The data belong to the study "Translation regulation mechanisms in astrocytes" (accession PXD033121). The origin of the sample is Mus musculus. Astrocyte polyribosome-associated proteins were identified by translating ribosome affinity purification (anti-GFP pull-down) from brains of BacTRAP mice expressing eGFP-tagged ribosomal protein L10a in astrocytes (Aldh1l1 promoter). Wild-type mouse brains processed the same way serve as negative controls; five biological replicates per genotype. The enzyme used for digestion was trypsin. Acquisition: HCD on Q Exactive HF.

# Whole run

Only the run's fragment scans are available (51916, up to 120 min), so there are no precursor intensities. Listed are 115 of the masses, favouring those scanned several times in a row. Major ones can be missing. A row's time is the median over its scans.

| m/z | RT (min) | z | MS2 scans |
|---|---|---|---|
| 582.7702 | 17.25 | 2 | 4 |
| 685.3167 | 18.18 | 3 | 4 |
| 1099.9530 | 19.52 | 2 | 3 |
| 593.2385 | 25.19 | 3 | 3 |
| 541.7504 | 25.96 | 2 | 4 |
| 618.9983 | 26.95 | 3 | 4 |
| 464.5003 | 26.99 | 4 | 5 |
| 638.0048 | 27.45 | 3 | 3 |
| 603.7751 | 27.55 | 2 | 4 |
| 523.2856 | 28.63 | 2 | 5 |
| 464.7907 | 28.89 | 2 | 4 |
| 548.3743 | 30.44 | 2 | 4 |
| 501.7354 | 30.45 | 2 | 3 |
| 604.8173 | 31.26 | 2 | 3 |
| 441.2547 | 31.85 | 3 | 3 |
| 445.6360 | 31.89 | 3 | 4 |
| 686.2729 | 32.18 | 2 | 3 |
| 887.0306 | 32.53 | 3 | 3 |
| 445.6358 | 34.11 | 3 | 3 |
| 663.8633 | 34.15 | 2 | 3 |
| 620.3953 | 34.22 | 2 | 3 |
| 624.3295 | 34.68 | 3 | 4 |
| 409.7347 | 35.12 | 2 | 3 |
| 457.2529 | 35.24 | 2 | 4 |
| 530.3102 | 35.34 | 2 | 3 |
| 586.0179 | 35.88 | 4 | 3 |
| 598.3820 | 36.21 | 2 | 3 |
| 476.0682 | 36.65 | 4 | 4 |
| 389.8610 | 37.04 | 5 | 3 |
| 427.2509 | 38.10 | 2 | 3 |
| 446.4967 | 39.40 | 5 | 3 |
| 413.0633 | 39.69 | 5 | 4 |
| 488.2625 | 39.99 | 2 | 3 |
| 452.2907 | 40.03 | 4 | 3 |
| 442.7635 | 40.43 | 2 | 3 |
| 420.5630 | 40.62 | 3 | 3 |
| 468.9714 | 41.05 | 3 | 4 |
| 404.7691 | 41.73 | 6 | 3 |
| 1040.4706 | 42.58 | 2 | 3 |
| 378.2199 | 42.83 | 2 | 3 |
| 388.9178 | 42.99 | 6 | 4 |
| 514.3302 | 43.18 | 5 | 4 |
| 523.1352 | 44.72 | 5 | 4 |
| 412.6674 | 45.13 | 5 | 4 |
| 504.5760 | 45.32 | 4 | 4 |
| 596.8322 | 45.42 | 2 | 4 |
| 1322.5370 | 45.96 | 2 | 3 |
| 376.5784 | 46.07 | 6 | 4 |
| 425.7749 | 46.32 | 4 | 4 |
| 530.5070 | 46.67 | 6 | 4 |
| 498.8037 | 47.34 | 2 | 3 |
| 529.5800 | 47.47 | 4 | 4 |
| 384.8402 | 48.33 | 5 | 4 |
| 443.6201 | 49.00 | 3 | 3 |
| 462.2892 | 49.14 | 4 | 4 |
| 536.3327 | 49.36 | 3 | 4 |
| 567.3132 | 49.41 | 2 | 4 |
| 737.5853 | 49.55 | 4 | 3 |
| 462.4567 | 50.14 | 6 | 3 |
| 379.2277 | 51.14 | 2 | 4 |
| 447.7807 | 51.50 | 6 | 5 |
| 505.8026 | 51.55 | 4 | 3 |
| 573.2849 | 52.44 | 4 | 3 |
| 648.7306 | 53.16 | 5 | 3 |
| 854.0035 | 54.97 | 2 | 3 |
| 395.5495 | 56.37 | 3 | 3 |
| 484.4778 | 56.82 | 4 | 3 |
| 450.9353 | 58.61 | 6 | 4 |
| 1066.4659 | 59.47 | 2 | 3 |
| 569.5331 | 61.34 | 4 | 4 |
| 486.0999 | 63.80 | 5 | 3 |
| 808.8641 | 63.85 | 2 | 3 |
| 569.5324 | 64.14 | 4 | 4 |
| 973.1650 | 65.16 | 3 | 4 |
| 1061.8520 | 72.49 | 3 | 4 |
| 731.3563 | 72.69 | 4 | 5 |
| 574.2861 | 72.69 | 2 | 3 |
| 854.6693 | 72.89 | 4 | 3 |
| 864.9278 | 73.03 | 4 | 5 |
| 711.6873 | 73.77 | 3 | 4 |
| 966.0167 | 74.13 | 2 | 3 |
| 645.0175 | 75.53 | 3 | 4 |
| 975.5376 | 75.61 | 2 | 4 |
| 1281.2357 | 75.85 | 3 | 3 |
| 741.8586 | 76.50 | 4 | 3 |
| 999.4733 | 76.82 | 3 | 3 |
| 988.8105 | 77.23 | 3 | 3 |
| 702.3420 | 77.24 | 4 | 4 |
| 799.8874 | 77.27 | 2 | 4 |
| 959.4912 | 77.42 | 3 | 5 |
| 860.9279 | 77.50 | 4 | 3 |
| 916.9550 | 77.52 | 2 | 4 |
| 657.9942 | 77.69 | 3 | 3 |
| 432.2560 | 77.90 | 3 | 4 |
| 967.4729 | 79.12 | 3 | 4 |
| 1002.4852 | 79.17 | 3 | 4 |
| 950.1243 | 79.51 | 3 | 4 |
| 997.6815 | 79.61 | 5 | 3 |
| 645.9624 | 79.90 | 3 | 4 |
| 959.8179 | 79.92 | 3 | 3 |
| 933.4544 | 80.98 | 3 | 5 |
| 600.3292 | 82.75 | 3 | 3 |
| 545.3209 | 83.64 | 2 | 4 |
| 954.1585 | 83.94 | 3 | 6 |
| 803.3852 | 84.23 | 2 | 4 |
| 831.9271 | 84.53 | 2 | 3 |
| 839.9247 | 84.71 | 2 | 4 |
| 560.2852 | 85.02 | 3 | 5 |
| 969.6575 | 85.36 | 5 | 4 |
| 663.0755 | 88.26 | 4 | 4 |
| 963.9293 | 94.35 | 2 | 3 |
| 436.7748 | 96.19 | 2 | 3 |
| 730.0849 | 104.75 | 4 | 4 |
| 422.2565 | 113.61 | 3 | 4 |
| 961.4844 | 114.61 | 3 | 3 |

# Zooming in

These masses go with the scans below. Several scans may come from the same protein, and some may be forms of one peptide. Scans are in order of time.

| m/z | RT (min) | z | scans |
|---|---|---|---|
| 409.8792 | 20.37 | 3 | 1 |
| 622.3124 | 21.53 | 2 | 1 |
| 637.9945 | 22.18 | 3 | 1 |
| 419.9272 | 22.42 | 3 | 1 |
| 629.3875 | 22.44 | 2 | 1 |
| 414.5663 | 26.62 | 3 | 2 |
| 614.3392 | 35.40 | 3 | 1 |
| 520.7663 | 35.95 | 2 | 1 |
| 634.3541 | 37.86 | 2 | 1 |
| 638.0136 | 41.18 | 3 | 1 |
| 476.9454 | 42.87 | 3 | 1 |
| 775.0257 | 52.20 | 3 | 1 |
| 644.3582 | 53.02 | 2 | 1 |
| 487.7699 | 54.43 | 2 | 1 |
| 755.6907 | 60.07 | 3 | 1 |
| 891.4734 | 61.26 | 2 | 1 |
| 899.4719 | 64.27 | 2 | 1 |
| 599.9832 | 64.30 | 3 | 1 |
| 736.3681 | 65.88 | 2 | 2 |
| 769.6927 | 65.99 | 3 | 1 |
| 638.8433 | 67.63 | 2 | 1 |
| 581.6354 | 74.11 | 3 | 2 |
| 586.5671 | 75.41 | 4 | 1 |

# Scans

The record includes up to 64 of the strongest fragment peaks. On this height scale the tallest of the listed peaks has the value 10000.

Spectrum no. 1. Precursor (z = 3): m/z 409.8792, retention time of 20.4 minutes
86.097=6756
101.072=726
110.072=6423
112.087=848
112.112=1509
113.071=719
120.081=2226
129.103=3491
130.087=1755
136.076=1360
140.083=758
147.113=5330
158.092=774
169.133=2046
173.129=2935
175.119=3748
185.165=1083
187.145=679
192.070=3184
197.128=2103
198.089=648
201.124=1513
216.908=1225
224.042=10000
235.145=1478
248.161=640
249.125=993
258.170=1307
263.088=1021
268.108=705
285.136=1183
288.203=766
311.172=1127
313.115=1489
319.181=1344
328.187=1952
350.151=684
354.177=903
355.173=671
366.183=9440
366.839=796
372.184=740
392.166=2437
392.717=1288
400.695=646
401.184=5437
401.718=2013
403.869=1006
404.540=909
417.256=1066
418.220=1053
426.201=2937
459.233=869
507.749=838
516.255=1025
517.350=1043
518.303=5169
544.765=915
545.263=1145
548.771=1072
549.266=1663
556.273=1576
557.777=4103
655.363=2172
Peptide call: [+26.0157]-LGNDFHTNKR
Chance of being right: 85%
Lower-ranked matches: another sequence or form [15%]
Fragment matches: imm. L/I (86.097), imm. H (110.072), y4 (518.303), y1 (175.119), b4 (426.201), imm. F (120.081), y5 (655.363), b2 (197.128), a2 (169.133), y6^2 (401.718), y5^2 (328.187), a1 (112.112), y5-H2O^2 (319.181), y6-H2O^2 (392.717), y9^2 isotope (545.263), b3 (311.172), y3 (417.256), y8^2 (516.255), y9^2 (544.765), y7^2 (459.233), imm. R-NH3 (112.087), y1-NH3 (158.092)

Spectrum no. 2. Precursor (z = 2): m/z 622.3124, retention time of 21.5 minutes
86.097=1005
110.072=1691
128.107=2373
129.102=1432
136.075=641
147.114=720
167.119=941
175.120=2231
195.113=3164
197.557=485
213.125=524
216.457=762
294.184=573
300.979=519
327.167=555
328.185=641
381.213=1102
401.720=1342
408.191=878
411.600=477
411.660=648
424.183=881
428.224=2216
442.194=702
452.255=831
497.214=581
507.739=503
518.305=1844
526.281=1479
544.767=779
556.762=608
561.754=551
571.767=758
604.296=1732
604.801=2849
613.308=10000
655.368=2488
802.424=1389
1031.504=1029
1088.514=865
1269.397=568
Compared with scan 1, the neutral mass is about 15.99 Da heavier. The peaks in common include scan 1's y1, y4, y5, y5^2, y6^2 and y9^2. Shifted by that mass: scan 1's b2 to 213.125, b3 to 327.167, b4 to 442.194.
Peptide call: [+42.0106]-LGNDFHTNKR
Chance of being right: 85%
Lower-ranked matches: another sequence or form [15%]
Fragment matches: precursor-H2O^2 (613.308), b2-H2O (195.113), y5 (655.368), a1 (128.107), y1 (175.120), y4 (518.305), imm. H (110.072), y6 (802.424), y6^2 (401.720), y8 (1031.504), imm. L/I (86.097), b4-H2O (424.183), y9 (1088.514), y9^2 (544.767), b4 (442.194), y5^2 (328.185), b3 (327.167), b2 (213.125), y8-NH3^2 (507.739)

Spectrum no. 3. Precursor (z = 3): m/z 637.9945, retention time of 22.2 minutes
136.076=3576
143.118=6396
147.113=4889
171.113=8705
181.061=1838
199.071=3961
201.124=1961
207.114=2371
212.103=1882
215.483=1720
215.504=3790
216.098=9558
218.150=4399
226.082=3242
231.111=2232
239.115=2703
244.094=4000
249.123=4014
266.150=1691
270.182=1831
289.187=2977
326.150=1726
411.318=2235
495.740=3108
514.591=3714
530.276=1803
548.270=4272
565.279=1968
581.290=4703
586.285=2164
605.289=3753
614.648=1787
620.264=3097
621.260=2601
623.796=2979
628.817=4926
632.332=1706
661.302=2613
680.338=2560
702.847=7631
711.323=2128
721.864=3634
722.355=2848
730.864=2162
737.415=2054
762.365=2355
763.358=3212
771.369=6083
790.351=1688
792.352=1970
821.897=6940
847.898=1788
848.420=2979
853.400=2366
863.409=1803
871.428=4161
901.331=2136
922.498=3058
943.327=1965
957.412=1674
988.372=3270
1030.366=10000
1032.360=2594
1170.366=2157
Peptide call: AVVTHSSGNHGQALTYAAK
Chance of being right: 99%
Lower-ranked matches: n/a
Fragment matches: b2 (171.113), y14^2 (702.847), y16^2 (821.897), a2 (143.118), y15^2 (771.369), y1 (147.113), y17^3 (581.290), y2 (218.150), y16^3 (548.270), y17^2 (871.428), b15-H2O^2 (721.864), imm. Y (136.076), b10^2 (495.740), y9 (922.498), b13^2 (623.796), y3 (289.187), b15-NH3^2 (722.355), int. TH (239.115), b14^2 (680.338), b9 (853.400), y15-H2O^2 (762.365), b15^2 (730.864), y7 (737.415), y2-NH3 (201.124), b3 (270.182), y10^2 (530.276)

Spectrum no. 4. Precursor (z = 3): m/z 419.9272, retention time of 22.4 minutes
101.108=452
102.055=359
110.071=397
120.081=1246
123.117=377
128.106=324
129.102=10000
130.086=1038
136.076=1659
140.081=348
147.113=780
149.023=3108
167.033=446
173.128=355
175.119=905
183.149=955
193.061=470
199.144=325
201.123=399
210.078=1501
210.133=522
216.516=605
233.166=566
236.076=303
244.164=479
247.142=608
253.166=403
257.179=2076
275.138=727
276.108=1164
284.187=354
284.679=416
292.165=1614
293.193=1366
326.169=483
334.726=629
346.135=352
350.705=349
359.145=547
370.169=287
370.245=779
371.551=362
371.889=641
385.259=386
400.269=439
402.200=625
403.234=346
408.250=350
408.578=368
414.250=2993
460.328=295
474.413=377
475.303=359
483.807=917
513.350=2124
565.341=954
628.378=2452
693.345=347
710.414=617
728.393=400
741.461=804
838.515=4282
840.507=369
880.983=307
Peptide call: KYKPLDLRPK
Chance of being right: 99%
Lower-ranked matches: n/a
Fragment matches: y1-H2O (129.102), y7 (838.515), precursor-NH3^3 (414.250), y5 (628.378), y4 (513.350), y4^2 (257.179), imm. Y (136.076), b2 (292.165), y1-NH3 (130.086), y9^2 (565.341), y8^2 (483.807), y6 (741.461), y1 (147.113), b2-NH3 (275.138), int. PLD (326.169), y2 (244.164), a1 (101.108), y3 (400.269), b6-NH3 (728.393), b3-NH3 (403.234)

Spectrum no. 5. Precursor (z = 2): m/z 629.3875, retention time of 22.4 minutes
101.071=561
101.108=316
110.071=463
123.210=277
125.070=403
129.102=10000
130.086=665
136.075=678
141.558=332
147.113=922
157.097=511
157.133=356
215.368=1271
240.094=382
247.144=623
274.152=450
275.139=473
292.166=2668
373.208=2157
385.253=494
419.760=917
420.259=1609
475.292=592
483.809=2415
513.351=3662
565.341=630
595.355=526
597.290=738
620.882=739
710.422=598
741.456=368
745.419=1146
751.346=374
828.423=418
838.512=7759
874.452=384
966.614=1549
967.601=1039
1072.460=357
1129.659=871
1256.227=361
Same neutral mass as scan 4, at another charge and at about the same time. Recurring here: that scan's b2, y1, y4, y6, y7, y8^2 and y9^2.
Peptide call: KYKPLDLRPK
Chance of being right: 99%
Lower-ranked matches: n/a
Fragment matches: y1-H2O (129.102), y7 (838.512), y4 (513.351), b2 (292.166), y8^2 (483.809), b3 (420.259), y8 (966.614), b6 (745.419), y1 (147.113), y7^2 (419.760), y9 (1129.659), precursor-NH3^2 (620.882), imm. Y (136.075), y1-NH3 (130.086), y9^2 (565.341), y8-NH3^2 (475.292), int. PLDLR (595.355), b2-NH3 (275.139), b2-H2O (274.152), y6 (741.456), a1 (101.108)

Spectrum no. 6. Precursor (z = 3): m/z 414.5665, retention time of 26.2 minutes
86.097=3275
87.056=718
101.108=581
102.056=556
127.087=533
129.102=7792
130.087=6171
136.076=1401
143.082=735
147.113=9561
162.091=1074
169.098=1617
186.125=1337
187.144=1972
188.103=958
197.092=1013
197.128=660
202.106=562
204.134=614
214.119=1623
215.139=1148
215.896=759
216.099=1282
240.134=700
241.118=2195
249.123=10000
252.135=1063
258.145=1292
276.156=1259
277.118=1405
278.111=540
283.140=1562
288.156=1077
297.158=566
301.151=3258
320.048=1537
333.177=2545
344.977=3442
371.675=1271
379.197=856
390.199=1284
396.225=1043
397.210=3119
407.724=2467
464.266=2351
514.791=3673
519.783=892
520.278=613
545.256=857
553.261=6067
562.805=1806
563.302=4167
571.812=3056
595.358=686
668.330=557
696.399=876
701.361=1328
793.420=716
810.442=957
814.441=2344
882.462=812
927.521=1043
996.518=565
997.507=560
Peptide call: VNTLIRPDGEK
Chance of being right: 99%
Lower-ranked matches: n/a
Fragment matches: y1 (147.113), y1-H2O (129.102), y1-NH3 (130.087), y10-NH3^2 (563.302), y9^2 (514.791), imm. L/I (86.097), y10^2 (571.812), y3 (333.177), y7^2 (407.724), y8^2 (464.266), y7 (814.441), int. TL-CO (187.144), y10-H2O^2 (562.805), b2 (214.119), a2 (186.125), y6 (701.361), y2-H2O (258.145), int. NT (216.099), y2 (276.156), int. TL (215.139), y8 (927.521), b2-NH3 (197.092), int. NT-CO (188.103), y5 (545.256), imm. N (87.056), int. TL-H2O (197.128), imm. K (101.108), b3-H2O (297.158), imm. E (102.056)

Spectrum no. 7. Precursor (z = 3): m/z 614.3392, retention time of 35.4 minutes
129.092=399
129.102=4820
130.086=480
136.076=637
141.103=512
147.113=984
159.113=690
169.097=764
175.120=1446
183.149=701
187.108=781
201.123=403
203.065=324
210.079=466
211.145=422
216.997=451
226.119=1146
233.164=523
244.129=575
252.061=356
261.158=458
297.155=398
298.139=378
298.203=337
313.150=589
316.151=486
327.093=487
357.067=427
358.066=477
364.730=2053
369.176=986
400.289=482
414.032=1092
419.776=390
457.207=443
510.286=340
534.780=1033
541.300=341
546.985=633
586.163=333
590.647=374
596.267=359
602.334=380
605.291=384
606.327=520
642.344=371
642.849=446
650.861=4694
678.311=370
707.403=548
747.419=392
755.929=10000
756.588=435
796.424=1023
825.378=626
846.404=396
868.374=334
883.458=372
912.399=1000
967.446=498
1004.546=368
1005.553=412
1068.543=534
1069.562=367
Peptide call: SDKPIPAGTARPNTFLR
Chance of being right: 90%
Lower-ranked matches: n/a
Fragment matches: y14^2 (755.929), y12^2 (650.861), y1 (175.120), int. PAG (226.119), y15^3 (546.985), b3-H2O (313.150), y13^2 (707.403), y12-NH3^2 isotope (642.849), y6 (747.419), y11^2 (602.334), y12-NH3^2 (642.344), b5 (541.300), b2 (203.065)

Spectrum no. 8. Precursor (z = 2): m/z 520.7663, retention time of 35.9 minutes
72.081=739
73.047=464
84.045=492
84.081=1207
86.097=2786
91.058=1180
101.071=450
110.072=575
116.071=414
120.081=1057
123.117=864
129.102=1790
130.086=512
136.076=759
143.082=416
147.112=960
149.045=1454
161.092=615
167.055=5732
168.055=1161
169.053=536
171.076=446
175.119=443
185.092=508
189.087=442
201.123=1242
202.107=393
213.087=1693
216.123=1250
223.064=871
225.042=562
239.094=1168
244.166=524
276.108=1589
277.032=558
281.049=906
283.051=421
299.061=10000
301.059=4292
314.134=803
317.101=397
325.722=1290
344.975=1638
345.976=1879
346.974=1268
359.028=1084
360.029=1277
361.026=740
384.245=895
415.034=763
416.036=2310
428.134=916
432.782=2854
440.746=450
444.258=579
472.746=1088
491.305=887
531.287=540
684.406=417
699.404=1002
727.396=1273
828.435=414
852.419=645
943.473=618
Peptide call: PDTPEEKPK
Chance of being right: 75%
Lower-ranked matches: another sequence or form [25%]
Fragment matches: y1-H2O (129.102), b2 (213.087), y6 (727.396), imm. K-NH3 (84.081), y1 (147.112), b3 (314.134), y8 (943.473), y2 (244.166), y1-NH3 (130.086), a2 (185.092), imm. E-H2O (84.045), y7 (828.435)

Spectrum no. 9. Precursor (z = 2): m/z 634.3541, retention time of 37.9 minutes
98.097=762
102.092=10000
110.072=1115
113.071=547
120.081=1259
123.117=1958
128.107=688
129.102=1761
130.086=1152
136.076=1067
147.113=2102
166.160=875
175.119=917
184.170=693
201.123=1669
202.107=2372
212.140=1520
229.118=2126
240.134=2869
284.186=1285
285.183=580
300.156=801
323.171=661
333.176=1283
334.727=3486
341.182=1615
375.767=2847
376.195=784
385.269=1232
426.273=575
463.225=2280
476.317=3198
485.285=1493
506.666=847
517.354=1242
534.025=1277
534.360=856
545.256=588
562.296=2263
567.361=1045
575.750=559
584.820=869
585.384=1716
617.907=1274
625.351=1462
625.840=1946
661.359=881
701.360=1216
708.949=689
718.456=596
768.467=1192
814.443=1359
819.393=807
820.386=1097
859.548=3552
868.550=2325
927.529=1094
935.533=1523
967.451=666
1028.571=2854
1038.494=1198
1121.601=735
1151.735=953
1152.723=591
Against scan 6, the neutral mass is about 26.02 Da heavier. Shared peaks include that scan's y1, y3, y5, y6, y7 and y8. Shifted by that mass: scan 6's b2 to 240.134.
Peptide call: [+26.0157]-VNTLIRPDGEK
Chance of being right: 50%
Lower-ranked matches: another sequence or form [50%]
Fragment matches: b2 (240.134), y9 (1028.571), y1 (147.113), precursor-NH3^2 (625.840), y1-H2O (129.102), b3 (341.182), b8 (935.533), a2 (212.140), precursor-H2O^2 (625.351), y7 (814.443), y3 (333.176), y6 (701.360), y1-NH3 (130.086), y8 (927.529), a1 (98.097), b10 (1121.601), b3-H2O (323.171), y5 (545.256)

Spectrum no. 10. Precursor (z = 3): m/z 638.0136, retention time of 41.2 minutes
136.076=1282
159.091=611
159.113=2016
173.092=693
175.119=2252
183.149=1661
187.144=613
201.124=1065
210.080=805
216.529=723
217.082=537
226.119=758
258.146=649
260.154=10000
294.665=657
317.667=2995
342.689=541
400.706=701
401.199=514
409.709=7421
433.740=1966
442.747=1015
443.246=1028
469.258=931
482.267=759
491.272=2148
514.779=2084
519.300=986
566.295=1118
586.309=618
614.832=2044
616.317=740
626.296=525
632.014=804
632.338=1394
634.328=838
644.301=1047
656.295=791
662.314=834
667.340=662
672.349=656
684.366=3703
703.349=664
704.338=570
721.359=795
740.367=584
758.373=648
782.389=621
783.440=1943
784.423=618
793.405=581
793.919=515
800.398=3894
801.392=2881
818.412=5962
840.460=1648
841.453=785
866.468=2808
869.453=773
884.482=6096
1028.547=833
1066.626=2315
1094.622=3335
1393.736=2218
Peptide call: IGRIEDVTPIPSDSTRR
Chance of being right: 99%
Lower-ranked matches: n/a
Fragment matches: y4^2 (260.154), y7^2 (409.709), b8 (884.482), y7 (818.412), y7-H2O (800.398), b6 (684.366), b10 (1094.622), y5^2 (317.667), y7-NH3 (801.392), b8-H2O (866.468), a10 (1066.626), y1 (175.119), b13 (1393.736), b9^2 (491.272), y9^2 (514.779), y11^2 (614.832), b8-H2O^2 (433.740), b7 (783.440), precursor-NH3^3 (632.338), int. VT (201.124), int. PSDSTR (644.301), b8^2 isotope (443.246), b8^2 (442.747), y4 (519.300), y5 (634.328), y9 (1028.547), precursor-H2O^3 (632.014), y6 (721.359), b16^2 (869.453), b9-H2O^2 (482.267), y5-H2O (616.317), y7-H2O^2 (400.706), y6-H2O (703.349), b6-NH3 (667.340), y12^2 (672.349), y14^2 (793.405), y6-NH3 (704.338), b6^2 (342.689), y7-NH3^2 (401.199)

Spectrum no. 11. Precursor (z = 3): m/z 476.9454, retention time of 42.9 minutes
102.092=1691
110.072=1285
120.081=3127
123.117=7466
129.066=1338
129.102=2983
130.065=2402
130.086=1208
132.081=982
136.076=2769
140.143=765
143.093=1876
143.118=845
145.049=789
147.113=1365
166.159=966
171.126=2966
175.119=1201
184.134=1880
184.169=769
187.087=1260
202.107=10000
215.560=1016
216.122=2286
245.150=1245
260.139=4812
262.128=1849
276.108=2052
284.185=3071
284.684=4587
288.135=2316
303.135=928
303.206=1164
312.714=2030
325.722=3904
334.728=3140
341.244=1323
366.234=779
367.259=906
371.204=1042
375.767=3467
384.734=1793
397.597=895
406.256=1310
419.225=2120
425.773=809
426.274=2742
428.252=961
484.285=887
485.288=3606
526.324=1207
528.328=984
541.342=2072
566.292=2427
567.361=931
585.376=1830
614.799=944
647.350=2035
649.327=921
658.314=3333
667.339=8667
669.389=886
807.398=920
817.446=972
Peptide call: KELGIAGLYLHSK
Chance of being right: 90%
Lower-ranked matches: n/a
Fragment matches: y1-H2O (129.102), imm. Y (136.076), b5 (541.342), y5 (647.350), y1 (147.113), imm. H (110.072), y1-NH3 (130.086), y3 (371.204), y7 (817.446), b4 (428.252), y4 (484.285), b7 (669.389)

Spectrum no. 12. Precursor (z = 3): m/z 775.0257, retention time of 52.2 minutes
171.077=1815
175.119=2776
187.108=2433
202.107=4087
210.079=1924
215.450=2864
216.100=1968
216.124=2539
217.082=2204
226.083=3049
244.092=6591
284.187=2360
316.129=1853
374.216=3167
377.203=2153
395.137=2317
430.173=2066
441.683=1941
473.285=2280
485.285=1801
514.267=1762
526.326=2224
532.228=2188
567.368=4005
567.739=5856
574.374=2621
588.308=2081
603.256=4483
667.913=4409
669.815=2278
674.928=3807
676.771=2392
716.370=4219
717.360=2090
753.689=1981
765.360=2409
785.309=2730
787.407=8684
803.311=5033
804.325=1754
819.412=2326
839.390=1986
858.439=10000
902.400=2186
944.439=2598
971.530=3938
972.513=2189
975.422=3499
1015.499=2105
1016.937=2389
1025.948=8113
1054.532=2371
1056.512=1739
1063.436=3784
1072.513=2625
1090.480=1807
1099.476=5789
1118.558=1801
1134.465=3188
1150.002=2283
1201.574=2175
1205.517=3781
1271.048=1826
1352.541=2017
Peptide call: [+42.0106]-ADRDESSPYAAM[+15.9949]LAAQDVAQR
Chance of being right: 30%
Lower-ranked matches: another sequence or form [70%]
Fragment matches: y8 (858.439), y7 (787.407), int. QD (244.092), b10^2 (567.739), b7 (803.311), b11^2 (603.256), y6 (716.370), y9 (971.530), b9 (1063.436), b11 (1205.517), b18^2 (975.422), b10 (1134.465), y3 (374.216), y1 (175.119), b7-H2O (785.309), b12^2 (676.771), y4 (473.285), int. ES (217.082), b9^2 (532.228), y5 (588.308), b12 (1352.541), y16-NH3^2 (839.390), precursor-CH4SO^3 (753.689), int. QD-CO (216.100), b8-H2O^2 (441.683), y10 (1118.558)

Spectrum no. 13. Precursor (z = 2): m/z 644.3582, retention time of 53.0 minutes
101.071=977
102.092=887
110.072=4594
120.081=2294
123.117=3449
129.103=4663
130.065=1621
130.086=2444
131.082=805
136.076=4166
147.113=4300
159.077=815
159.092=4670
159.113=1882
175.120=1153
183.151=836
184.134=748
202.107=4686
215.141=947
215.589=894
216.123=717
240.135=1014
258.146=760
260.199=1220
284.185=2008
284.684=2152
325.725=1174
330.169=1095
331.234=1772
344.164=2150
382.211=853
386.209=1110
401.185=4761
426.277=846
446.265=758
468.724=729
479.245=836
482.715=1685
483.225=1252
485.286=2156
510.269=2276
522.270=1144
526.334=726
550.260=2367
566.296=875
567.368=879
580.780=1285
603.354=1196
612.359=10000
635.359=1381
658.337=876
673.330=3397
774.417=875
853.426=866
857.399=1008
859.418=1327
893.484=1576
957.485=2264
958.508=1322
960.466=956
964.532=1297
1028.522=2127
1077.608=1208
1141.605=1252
Peptide call: [+42.0106]-VRM[+15.9949]NVLADALK
Chance of being right: 99%
Lower-ranked matches: n/a
Fragment matches: precursor-CH4SO^2 (612.359), y1-H2O (129.103), y1 (147.113), y1-NH3 (130.086), b8 (957.485), b9 (1028.522), y3 (331.234), b8-CH4SO (893.484), precursor-H2O^2 (635.359), b10 (1141.605), y2 (260.199), b10-CH4SO (1077.608), b6^2 (386.209), b5 (658.337), b8^2 (479.245), y4 (446.265)

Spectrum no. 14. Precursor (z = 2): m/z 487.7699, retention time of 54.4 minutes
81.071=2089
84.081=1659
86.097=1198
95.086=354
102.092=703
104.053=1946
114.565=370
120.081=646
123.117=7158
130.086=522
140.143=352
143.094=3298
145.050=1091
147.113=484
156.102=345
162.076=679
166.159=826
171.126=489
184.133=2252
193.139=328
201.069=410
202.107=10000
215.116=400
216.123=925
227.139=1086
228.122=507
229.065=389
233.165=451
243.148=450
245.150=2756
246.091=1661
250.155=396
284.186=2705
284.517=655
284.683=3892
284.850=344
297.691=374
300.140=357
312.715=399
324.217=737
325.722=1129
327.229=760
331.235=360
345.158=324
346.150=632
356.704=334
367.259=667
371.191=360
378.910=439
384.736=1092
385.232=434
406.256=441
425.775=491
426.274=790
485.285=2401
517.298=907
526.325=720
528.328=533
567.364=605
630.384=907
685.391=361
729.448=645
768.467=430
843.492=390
Against scan 13, the neutral mass is about 313.18 Da lighter. Recurring here: scan 13's y1 and y3. Moved by the same mass: scan 13's b5 to 345.158 (b3 here).
Peptide call: MNVLADALK
Chance of being right: 90%
Lower-ranked matches: n/a
Fragment matches: imm. M (104.053), b2 (246.091), imm. K-NH3 (84.081), imm. L/I (86.097), y5 (517.298), y6 (630.384), y7 (729.448), y1-NH3 (130.086), y1 (147.113), y8 (843.492), b2-NH3 (229.065), y3 (331.235), b3 (345.158)

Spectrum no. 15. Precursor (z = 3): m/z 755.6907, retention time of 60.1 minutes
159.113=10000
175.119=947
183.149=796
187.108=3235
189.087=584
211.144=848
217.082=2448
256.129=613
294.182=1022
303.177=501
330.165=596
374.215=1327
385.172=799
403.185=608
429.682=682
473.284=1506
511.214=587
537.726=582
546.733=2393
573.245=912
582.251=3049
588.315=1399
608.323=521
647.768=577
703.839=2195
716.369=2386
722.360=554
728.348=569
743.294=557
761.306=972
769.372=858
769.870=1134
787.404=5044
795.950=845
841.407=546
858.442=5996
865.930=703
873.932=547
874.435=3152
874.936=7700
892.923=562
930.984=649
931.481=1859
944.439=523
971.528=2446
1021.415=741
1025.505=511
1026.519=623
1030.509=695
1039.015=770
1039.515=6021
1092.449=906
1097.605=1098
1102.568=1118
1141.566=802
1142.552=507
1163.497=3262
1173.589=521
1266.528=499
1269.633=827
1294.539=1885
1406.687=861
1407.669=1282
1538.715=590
Peptide call: ADRDESSPYAAMLAAQDVAQR
Chance of being right: 99%
Lower-ranked matches: n/a
Fragment matches: y8 (858.442), y7 (787.404), b11 (1163.497), b11^2 (582.251), int. ES (217.082), y9 (971.528), b10^2 (546.733), y6 (716.369), b12 (1294.539), y4 (473.284), y5 (588.315), y3 (374.215), y10 (1102.568), b7 (761.306), y1 (175.119), b11-H2O^2 (573.245), b10 (1092.449), b9 (1021.415), b8^2 (429.682), b9^2 (511.214), int. ES-CO (189.087), b10-H2O^2 (537.726), b12^2 (647.768), b7-H2O (743.294), y2 (303.177)

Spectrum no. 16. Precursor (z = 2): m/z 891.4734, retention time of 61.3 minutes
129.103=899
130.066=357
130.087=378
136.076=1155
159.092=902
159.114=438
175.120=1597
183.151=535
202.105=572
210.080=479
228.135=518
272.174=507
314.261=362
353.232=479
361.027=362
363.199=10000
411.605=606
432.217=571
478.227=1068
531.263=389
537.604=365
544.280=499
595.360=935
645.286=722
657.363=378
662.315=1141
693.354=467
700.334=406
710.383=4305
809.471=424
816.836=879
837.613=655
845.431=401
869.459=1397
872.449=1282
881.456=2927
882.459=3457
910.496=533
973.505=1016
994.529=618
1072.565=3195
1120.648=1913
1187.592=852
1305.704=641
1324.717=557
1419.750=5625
Peptide call: [+26.0157]-IGRIEDVTPIPSDSTR
Chance of being right: 85%
Lower-ranked matches: another sequence or form [15%]
Fragment matches: y3 (363.199), b13 (1419.750), b6 (710.383), precursor-H2O^2 (882.459), y10 (1072.565), b10 (1120.648), y1 (175.120), y8 (872.449), y6 (662.315), y4 (478.227), y9 (973.505), b5 (595.360), y11 (1187.592), y6-NH3 (645.286), b8 (910.496), b3 (353.232), b6-NH3 (693.354)

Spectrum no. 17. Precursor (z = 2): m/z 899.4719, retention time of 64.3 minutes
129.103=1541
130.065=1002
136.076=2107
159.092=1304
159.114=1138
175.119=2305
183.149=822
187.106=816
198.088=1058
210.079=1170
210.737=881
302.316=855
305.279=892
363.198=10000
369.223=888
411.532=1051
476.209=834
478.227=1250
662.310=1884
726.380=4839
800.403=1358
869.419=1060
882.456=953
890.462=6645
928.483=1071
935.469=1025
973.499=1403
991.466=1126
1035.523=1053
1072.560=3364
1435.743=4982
Peptide call: [+42.0106]-IGRIEDVTPIPSDSTR
Chance of being right: 35%
Lower-ranked matches: another sequence or form [65%]
Fragment matches: y3 (363.198), precursor-H2O^2 (890.462), b13 (1435.743), b6 (726.380), y10 (1072.560), y1 (175.119), y6 (662.310), y9 (973.499), y4 (478.227), b3 (369.223)

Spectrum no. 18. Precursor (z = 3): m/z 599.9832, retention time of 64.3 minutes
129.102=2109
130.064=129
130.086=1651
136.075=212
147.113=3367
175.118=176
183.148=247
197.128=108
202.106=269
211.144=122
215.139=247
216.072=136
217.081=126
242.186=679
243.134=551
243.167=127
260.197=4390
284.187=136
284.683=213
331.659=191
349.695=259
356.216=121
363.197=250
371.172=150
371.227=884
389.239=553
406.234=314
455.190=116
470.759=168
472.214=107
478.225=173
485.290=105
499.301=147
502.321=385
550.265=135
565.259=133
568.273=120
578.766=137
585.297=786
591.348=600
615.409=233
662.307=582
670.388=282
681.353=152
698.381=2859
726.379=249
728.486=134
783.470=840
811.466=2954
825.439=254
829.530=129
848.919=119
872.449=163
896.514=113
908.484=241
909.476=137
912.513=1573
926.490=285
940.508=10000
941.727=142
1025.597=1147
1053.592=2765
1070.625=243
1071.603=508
Peptide call: [+42.0106]-IGRIEDVTPIPSDSTR
Chance of being right: 30%
Lower-ranked matches: another sequence or form [70%]
Fragment matches: a6 (698.381), y11-H2O^2 (585.297), y6 (662.307), b8 (926.490), b7 (825.439), y3 (363.197), b6 (726.379), b8-H2O (908.484), y6^2 (331.659), y1 (175.118), y4 (478.225), y8 (872.449), b8-NH3 (909.476), y5 (565.259)

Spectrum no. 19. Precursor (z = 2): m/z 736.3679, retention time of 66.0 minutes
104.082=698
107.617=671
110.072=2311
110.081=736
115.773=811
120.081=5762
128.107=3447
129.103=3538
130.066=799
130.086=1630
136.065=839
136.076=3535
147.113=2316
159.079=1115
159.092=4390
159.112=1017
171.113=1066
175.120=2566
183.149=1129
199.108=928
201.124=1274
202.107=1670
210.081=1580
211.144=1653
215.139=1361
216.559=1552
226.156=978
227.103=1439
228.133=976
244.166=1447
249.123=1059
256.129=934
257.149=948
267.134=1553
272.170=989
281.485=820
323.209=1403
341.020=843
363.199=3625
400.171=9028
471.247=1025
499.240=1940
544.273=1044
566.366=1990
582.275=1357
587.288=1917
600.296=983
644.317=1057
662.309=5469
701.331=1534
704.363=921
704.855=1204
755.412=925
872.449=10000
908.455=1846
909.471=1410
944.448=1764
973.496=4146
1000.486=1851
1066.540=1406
Compared with scan 16, the neutral mass is about 310.21 Da lighter. Shared peaks include scan 16's y1, y3, y6, y8 and y9. Shifted by that mass: scan 16's b6 to 400.171 (b3 here).
Peptide call: [+42.0106]-IEDVTPIPSDSTR
Chance of being right: 90%
Lower-ranked matches: n/a
Fragment matches: y8 (872.449), b3 (400.171), y6 (662.309), y9 (973.496), y3 (363.199), a1 (128.107), y1 (175.120), b4 (499.240), b2-H2O (267.134), b5-H2O (582.275), a4 (471.247), a2 (257.149)

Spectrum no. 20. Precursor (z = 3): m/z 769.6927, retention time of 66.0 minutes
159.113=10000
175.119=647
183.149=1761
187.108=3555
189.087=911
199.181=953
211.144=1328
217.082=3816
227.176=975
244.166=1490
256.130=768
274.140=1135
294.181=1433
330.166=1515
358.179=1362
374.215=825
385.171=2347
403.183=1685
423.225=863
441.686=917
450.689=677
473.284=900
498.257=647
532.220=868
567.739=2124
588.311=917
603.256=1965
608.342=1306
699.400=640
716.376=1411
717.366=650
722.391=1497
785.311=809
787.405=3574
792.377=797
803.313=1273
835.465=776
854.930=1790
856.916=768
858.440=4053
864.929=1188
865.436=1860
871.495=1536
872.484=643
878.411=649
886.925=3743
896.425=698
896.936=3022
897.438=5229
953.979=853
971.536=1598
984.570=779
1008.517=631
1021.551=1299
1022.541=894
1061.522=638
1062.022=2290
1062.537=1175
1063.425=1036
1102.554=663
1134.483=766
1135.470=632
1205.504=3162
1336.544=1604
Peptide call: [+42.0106]-ADRDESSPYAAMLAAQDVAQR
Chance of being right: 30%
Lower-ranked matches: another sequence or form [70%]
Fragment matches: y8 (858.440), y7 (787.405), b11 (1205.504), b10^2 (567.739), b11^2 (603.256), b12 (1336.544), y9 (971.536), y6 (716.376), b7 (803.313), b9 (1063.425), b8-H2O^2 (441.686), y5 (588.311), y4 (473.284), b9^2 (532.220), y3 (374.215), b7-H2O (785.311), b10 (1134.483), b8^2 (450.689), y10 (1102.554), y1 (175.119)

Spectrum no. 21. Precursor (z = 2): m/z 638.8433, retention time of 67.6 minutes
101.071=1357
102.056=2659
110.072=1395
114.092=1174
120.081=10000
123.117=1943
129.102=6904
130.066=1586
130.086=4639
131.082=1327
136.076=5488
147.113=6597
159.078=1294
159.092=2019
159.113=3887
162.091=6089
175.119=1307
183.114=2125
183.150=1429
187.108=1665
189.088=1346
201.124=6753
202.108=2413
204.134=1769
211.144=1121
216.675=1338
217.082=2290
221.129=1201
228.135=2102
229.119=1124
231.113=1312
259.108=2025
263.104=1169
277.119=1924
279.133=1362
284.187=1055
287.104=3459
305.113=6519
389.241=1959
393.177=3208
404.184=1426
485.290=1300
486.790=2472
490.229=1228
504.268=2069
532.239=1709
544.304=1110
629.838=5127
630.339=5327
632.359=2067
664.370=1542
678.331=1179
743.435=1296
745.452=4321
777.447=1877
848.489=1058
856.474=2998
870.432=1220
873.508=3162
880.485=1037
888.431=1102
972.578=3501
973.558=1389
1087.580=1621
Peptide call: [+42.0106]-FDVQLKDLEK
Chance of being right: 85%
Lower-ranked matches: another sequence or form [15%]
Fragment matches: imm. F (120.081), y1-H2O (129.102), int. DL-CO (201.124), y1 (147.113), b2 (305.113), a1 (162.091), precursor-NH3^2 (630.339), precursor-H2O^2 (629.838), y1-NH3 (130.086), y6 (745.452), y8 (972.578), b2-H2O (287.104), y7 (873.508), y7-NH3 (856.474), imm. E (102.056), y8^2 (486.790), int. VQ (228.135), y4 (504.268), y5 (632.359), y3 (389.241), a2 (277.119), b4 (532.239), y9 (1087.580), b3 (404.184), imm. Q (101.071), b7-H2O (870.432), int. DL (229.119), y9^2 (544.304), b7 (888.431)

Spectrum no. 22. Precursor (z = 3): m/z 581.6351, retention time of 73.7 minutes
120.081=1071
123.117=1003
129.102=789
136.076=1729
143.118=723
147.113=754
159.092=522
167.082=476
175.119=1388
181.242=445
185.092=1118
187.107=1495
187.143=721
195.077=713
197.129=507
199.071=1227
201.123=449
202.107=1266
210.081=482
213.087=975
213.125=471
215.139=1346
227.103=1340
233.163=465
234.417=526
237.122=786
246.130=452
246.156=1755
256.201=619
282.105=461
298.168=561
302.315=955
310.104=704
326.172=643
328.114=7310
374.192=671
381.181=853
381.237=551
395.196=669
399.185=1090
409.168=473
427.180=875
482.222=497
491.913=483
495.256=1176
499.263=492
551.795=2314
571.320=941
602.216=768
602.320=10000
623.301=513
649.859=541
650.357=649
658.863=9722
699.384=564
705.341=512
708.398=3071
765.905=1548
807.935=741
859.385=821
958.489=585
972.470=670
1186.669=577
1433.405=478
Peptide call: [+26.0157]-EGDVLTLLESEREAR
Chance of being right: 85%
Lower-ranked matches: another sequence or form [15%]
Fragment matches: y10^2 (602.320), y11^2 (658.863), b3 (328.114), y12^2 (708.398), y9^2 (551.795), y2 (246.156), y13^2 (765.905), y1 (175.119), int. LT (215.139), y8^2 (495.256), a2 (185.092), a4 (399.185), b2 (213.087), b4 (427.180), y7-NH3 (859.385), int. LT-CO (187.143), b2-H2O (195.077), b3-H2O (310.104), y6^2 (374.192), y8-NH3 (972.470), y11-NH3^2 (650.357), y12-H2O^2 (699.384), y11-H2O^2 (649.859), b6-H2O (623.301), int. LT-H2O (197.129), b4-H2O (409.168)

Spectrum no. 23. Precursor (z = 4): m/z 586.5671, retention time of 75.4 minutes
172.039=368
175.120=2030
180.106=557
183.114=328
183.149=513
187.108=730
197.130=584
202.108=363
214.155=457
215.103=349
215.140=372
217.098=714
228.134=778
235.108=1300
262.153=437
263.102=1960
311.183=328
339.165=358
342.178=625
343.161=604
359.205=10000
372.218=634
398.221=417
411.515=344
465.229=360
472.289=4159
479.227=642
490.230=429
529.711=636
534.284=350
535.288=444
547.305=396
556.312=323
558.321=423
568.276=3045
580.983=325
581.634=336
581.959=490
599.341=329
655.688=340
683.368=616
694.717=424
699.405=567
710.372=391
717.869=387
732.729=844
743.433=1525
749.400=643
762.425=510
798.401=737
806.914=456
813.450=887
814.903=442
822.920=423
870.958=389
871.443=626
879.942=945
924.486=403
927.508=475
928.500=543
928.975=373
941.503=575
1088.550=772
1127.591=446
Peptide call: FDVQLKDLEKWQNNLLPSR
Chance of being right: 99%
Lower-ranked matches: n/a
Fragment matches: y3 (359.205), y4 (472.289), y1 (175.120), b2 (263.102), a2 (235.108), b14^2 (879.942), y7 (813.450), y18^3 (732.729), y4-NH3^2 (228.134), b9 (1088.550), y13-NH3^2 (798.401), int. DV-CO (187.108), y12^2 (749.400), b14-NH3^2 (871.443), y3-NH3 (342.178), int. DVQ (343.161), y8 (941.503), y6 (699.405), y3^2 (180.106), y15^2 (927.508), y13^2 (806.914), y9 (1127.591), y2 (262.153), b4 (490.230), b17^3 (694.717), b13^2 (822.920), y7-H2O^2 (398.221), y8-NH3 (924.486), y14^2 (870.958), int. DV (215.103), y14^3 (580.983)

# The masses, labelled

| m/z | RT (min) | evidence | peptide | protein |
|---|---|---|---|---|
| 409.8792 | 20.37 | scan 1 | [+26.0157]-LGNDFHTNKR | Rps17 |
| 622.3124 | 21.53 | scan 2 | [+42.0106]-LGNDFHTNKR | Rps17 |
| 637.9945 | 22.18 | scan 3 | AVVTHSSGNHGQALTYAAK | Srr |
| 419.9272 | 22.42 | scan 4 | KYKPLDLRPK | Rpl35 |
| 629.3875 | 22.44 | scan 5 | KYKPLDLRPK | Rpl35 |
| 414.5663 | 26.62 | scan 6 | VNTLIRPDGEK | Rpl23a |
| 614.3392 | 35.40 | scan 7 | SDKPIPAGTARPNTFLR | Eif4g3 |
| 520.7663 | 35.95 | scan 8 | PDTPEEKPK (uncertain) | Srr, if the peptide is right |
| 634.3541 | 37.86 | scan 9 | [+26.0157]-VNTLIRPDGEK (uncertain) | Rpl23a, if the peptide is right |
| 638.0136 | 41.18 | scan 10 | IGRIEDVTPIPSDSTRR | Rps14 |
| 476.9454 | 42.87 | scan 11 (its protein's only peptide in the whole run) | KELGIAGLYLHSK | Map4 (or a close relative) (rests on one peptide) |
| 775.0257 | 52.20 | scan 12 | [+42.0106]-ADRDESSPYAAM[+15.9949]LAAQDVAQR (only a guess) | Rps14, if the peptide is right |
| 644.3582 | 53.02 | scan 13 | [+42.0106]-VRM[+15.9949]NVLADALK | Rps15a |
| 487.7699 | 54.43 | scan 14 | MNVLADALK | Rps15a |
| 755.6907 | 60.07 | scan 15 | ADRDESSPYAAMLAAQDVAQR | Rps14 |
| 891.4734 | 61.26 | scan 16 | [+26.0157]-IGRIEDVTPIPSDSTR | Rps14 |
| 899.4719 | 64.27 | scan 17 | [+42.0106]-IGRIEDVTPIPSDSTR (only a guess) | Rps14, if the peptide is right |
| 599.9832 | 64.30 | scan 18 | [+42.0106]-IGRIEDVTPIPSDSTR (only a guess) | Rps14, if the peptide is right |
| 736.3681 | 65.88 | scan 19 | [+42.0106]-IEDVTPIPSDSTR | Rps14 |
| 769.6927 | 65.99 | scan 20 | [+42.0106]-ADRDESSPYAAMLAAQDVAQR (only a guess) | Rps14, if the peptide is right |
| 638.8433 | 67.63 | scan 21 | [+42.0106]-FDVQLKDLEK | Rps15a |
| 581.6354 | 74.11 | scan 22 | [+26.0157]-EGDVLTLLESEREAR | Rps28 |
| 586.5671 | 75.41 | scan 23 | FDVQLKDLEKWQNNLLPSR | Rps15a |

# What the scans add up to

- Scans 10, 15, 16 and 19: 4 peptides of Small ribosomal subunit protein uS11 (Rps14, P62264). These scans cover residues 64-84 and 126-142 of its 151 residues. Scans 12, 17, 18 and 20 may belong here too.
- Scans 13, 14, 21 and 23: 4 peptides of Small ribosomal subunit protein uS8 (Rps15a, P62245). These scans cover residues 2-12 and 79-97 of its 130 residues.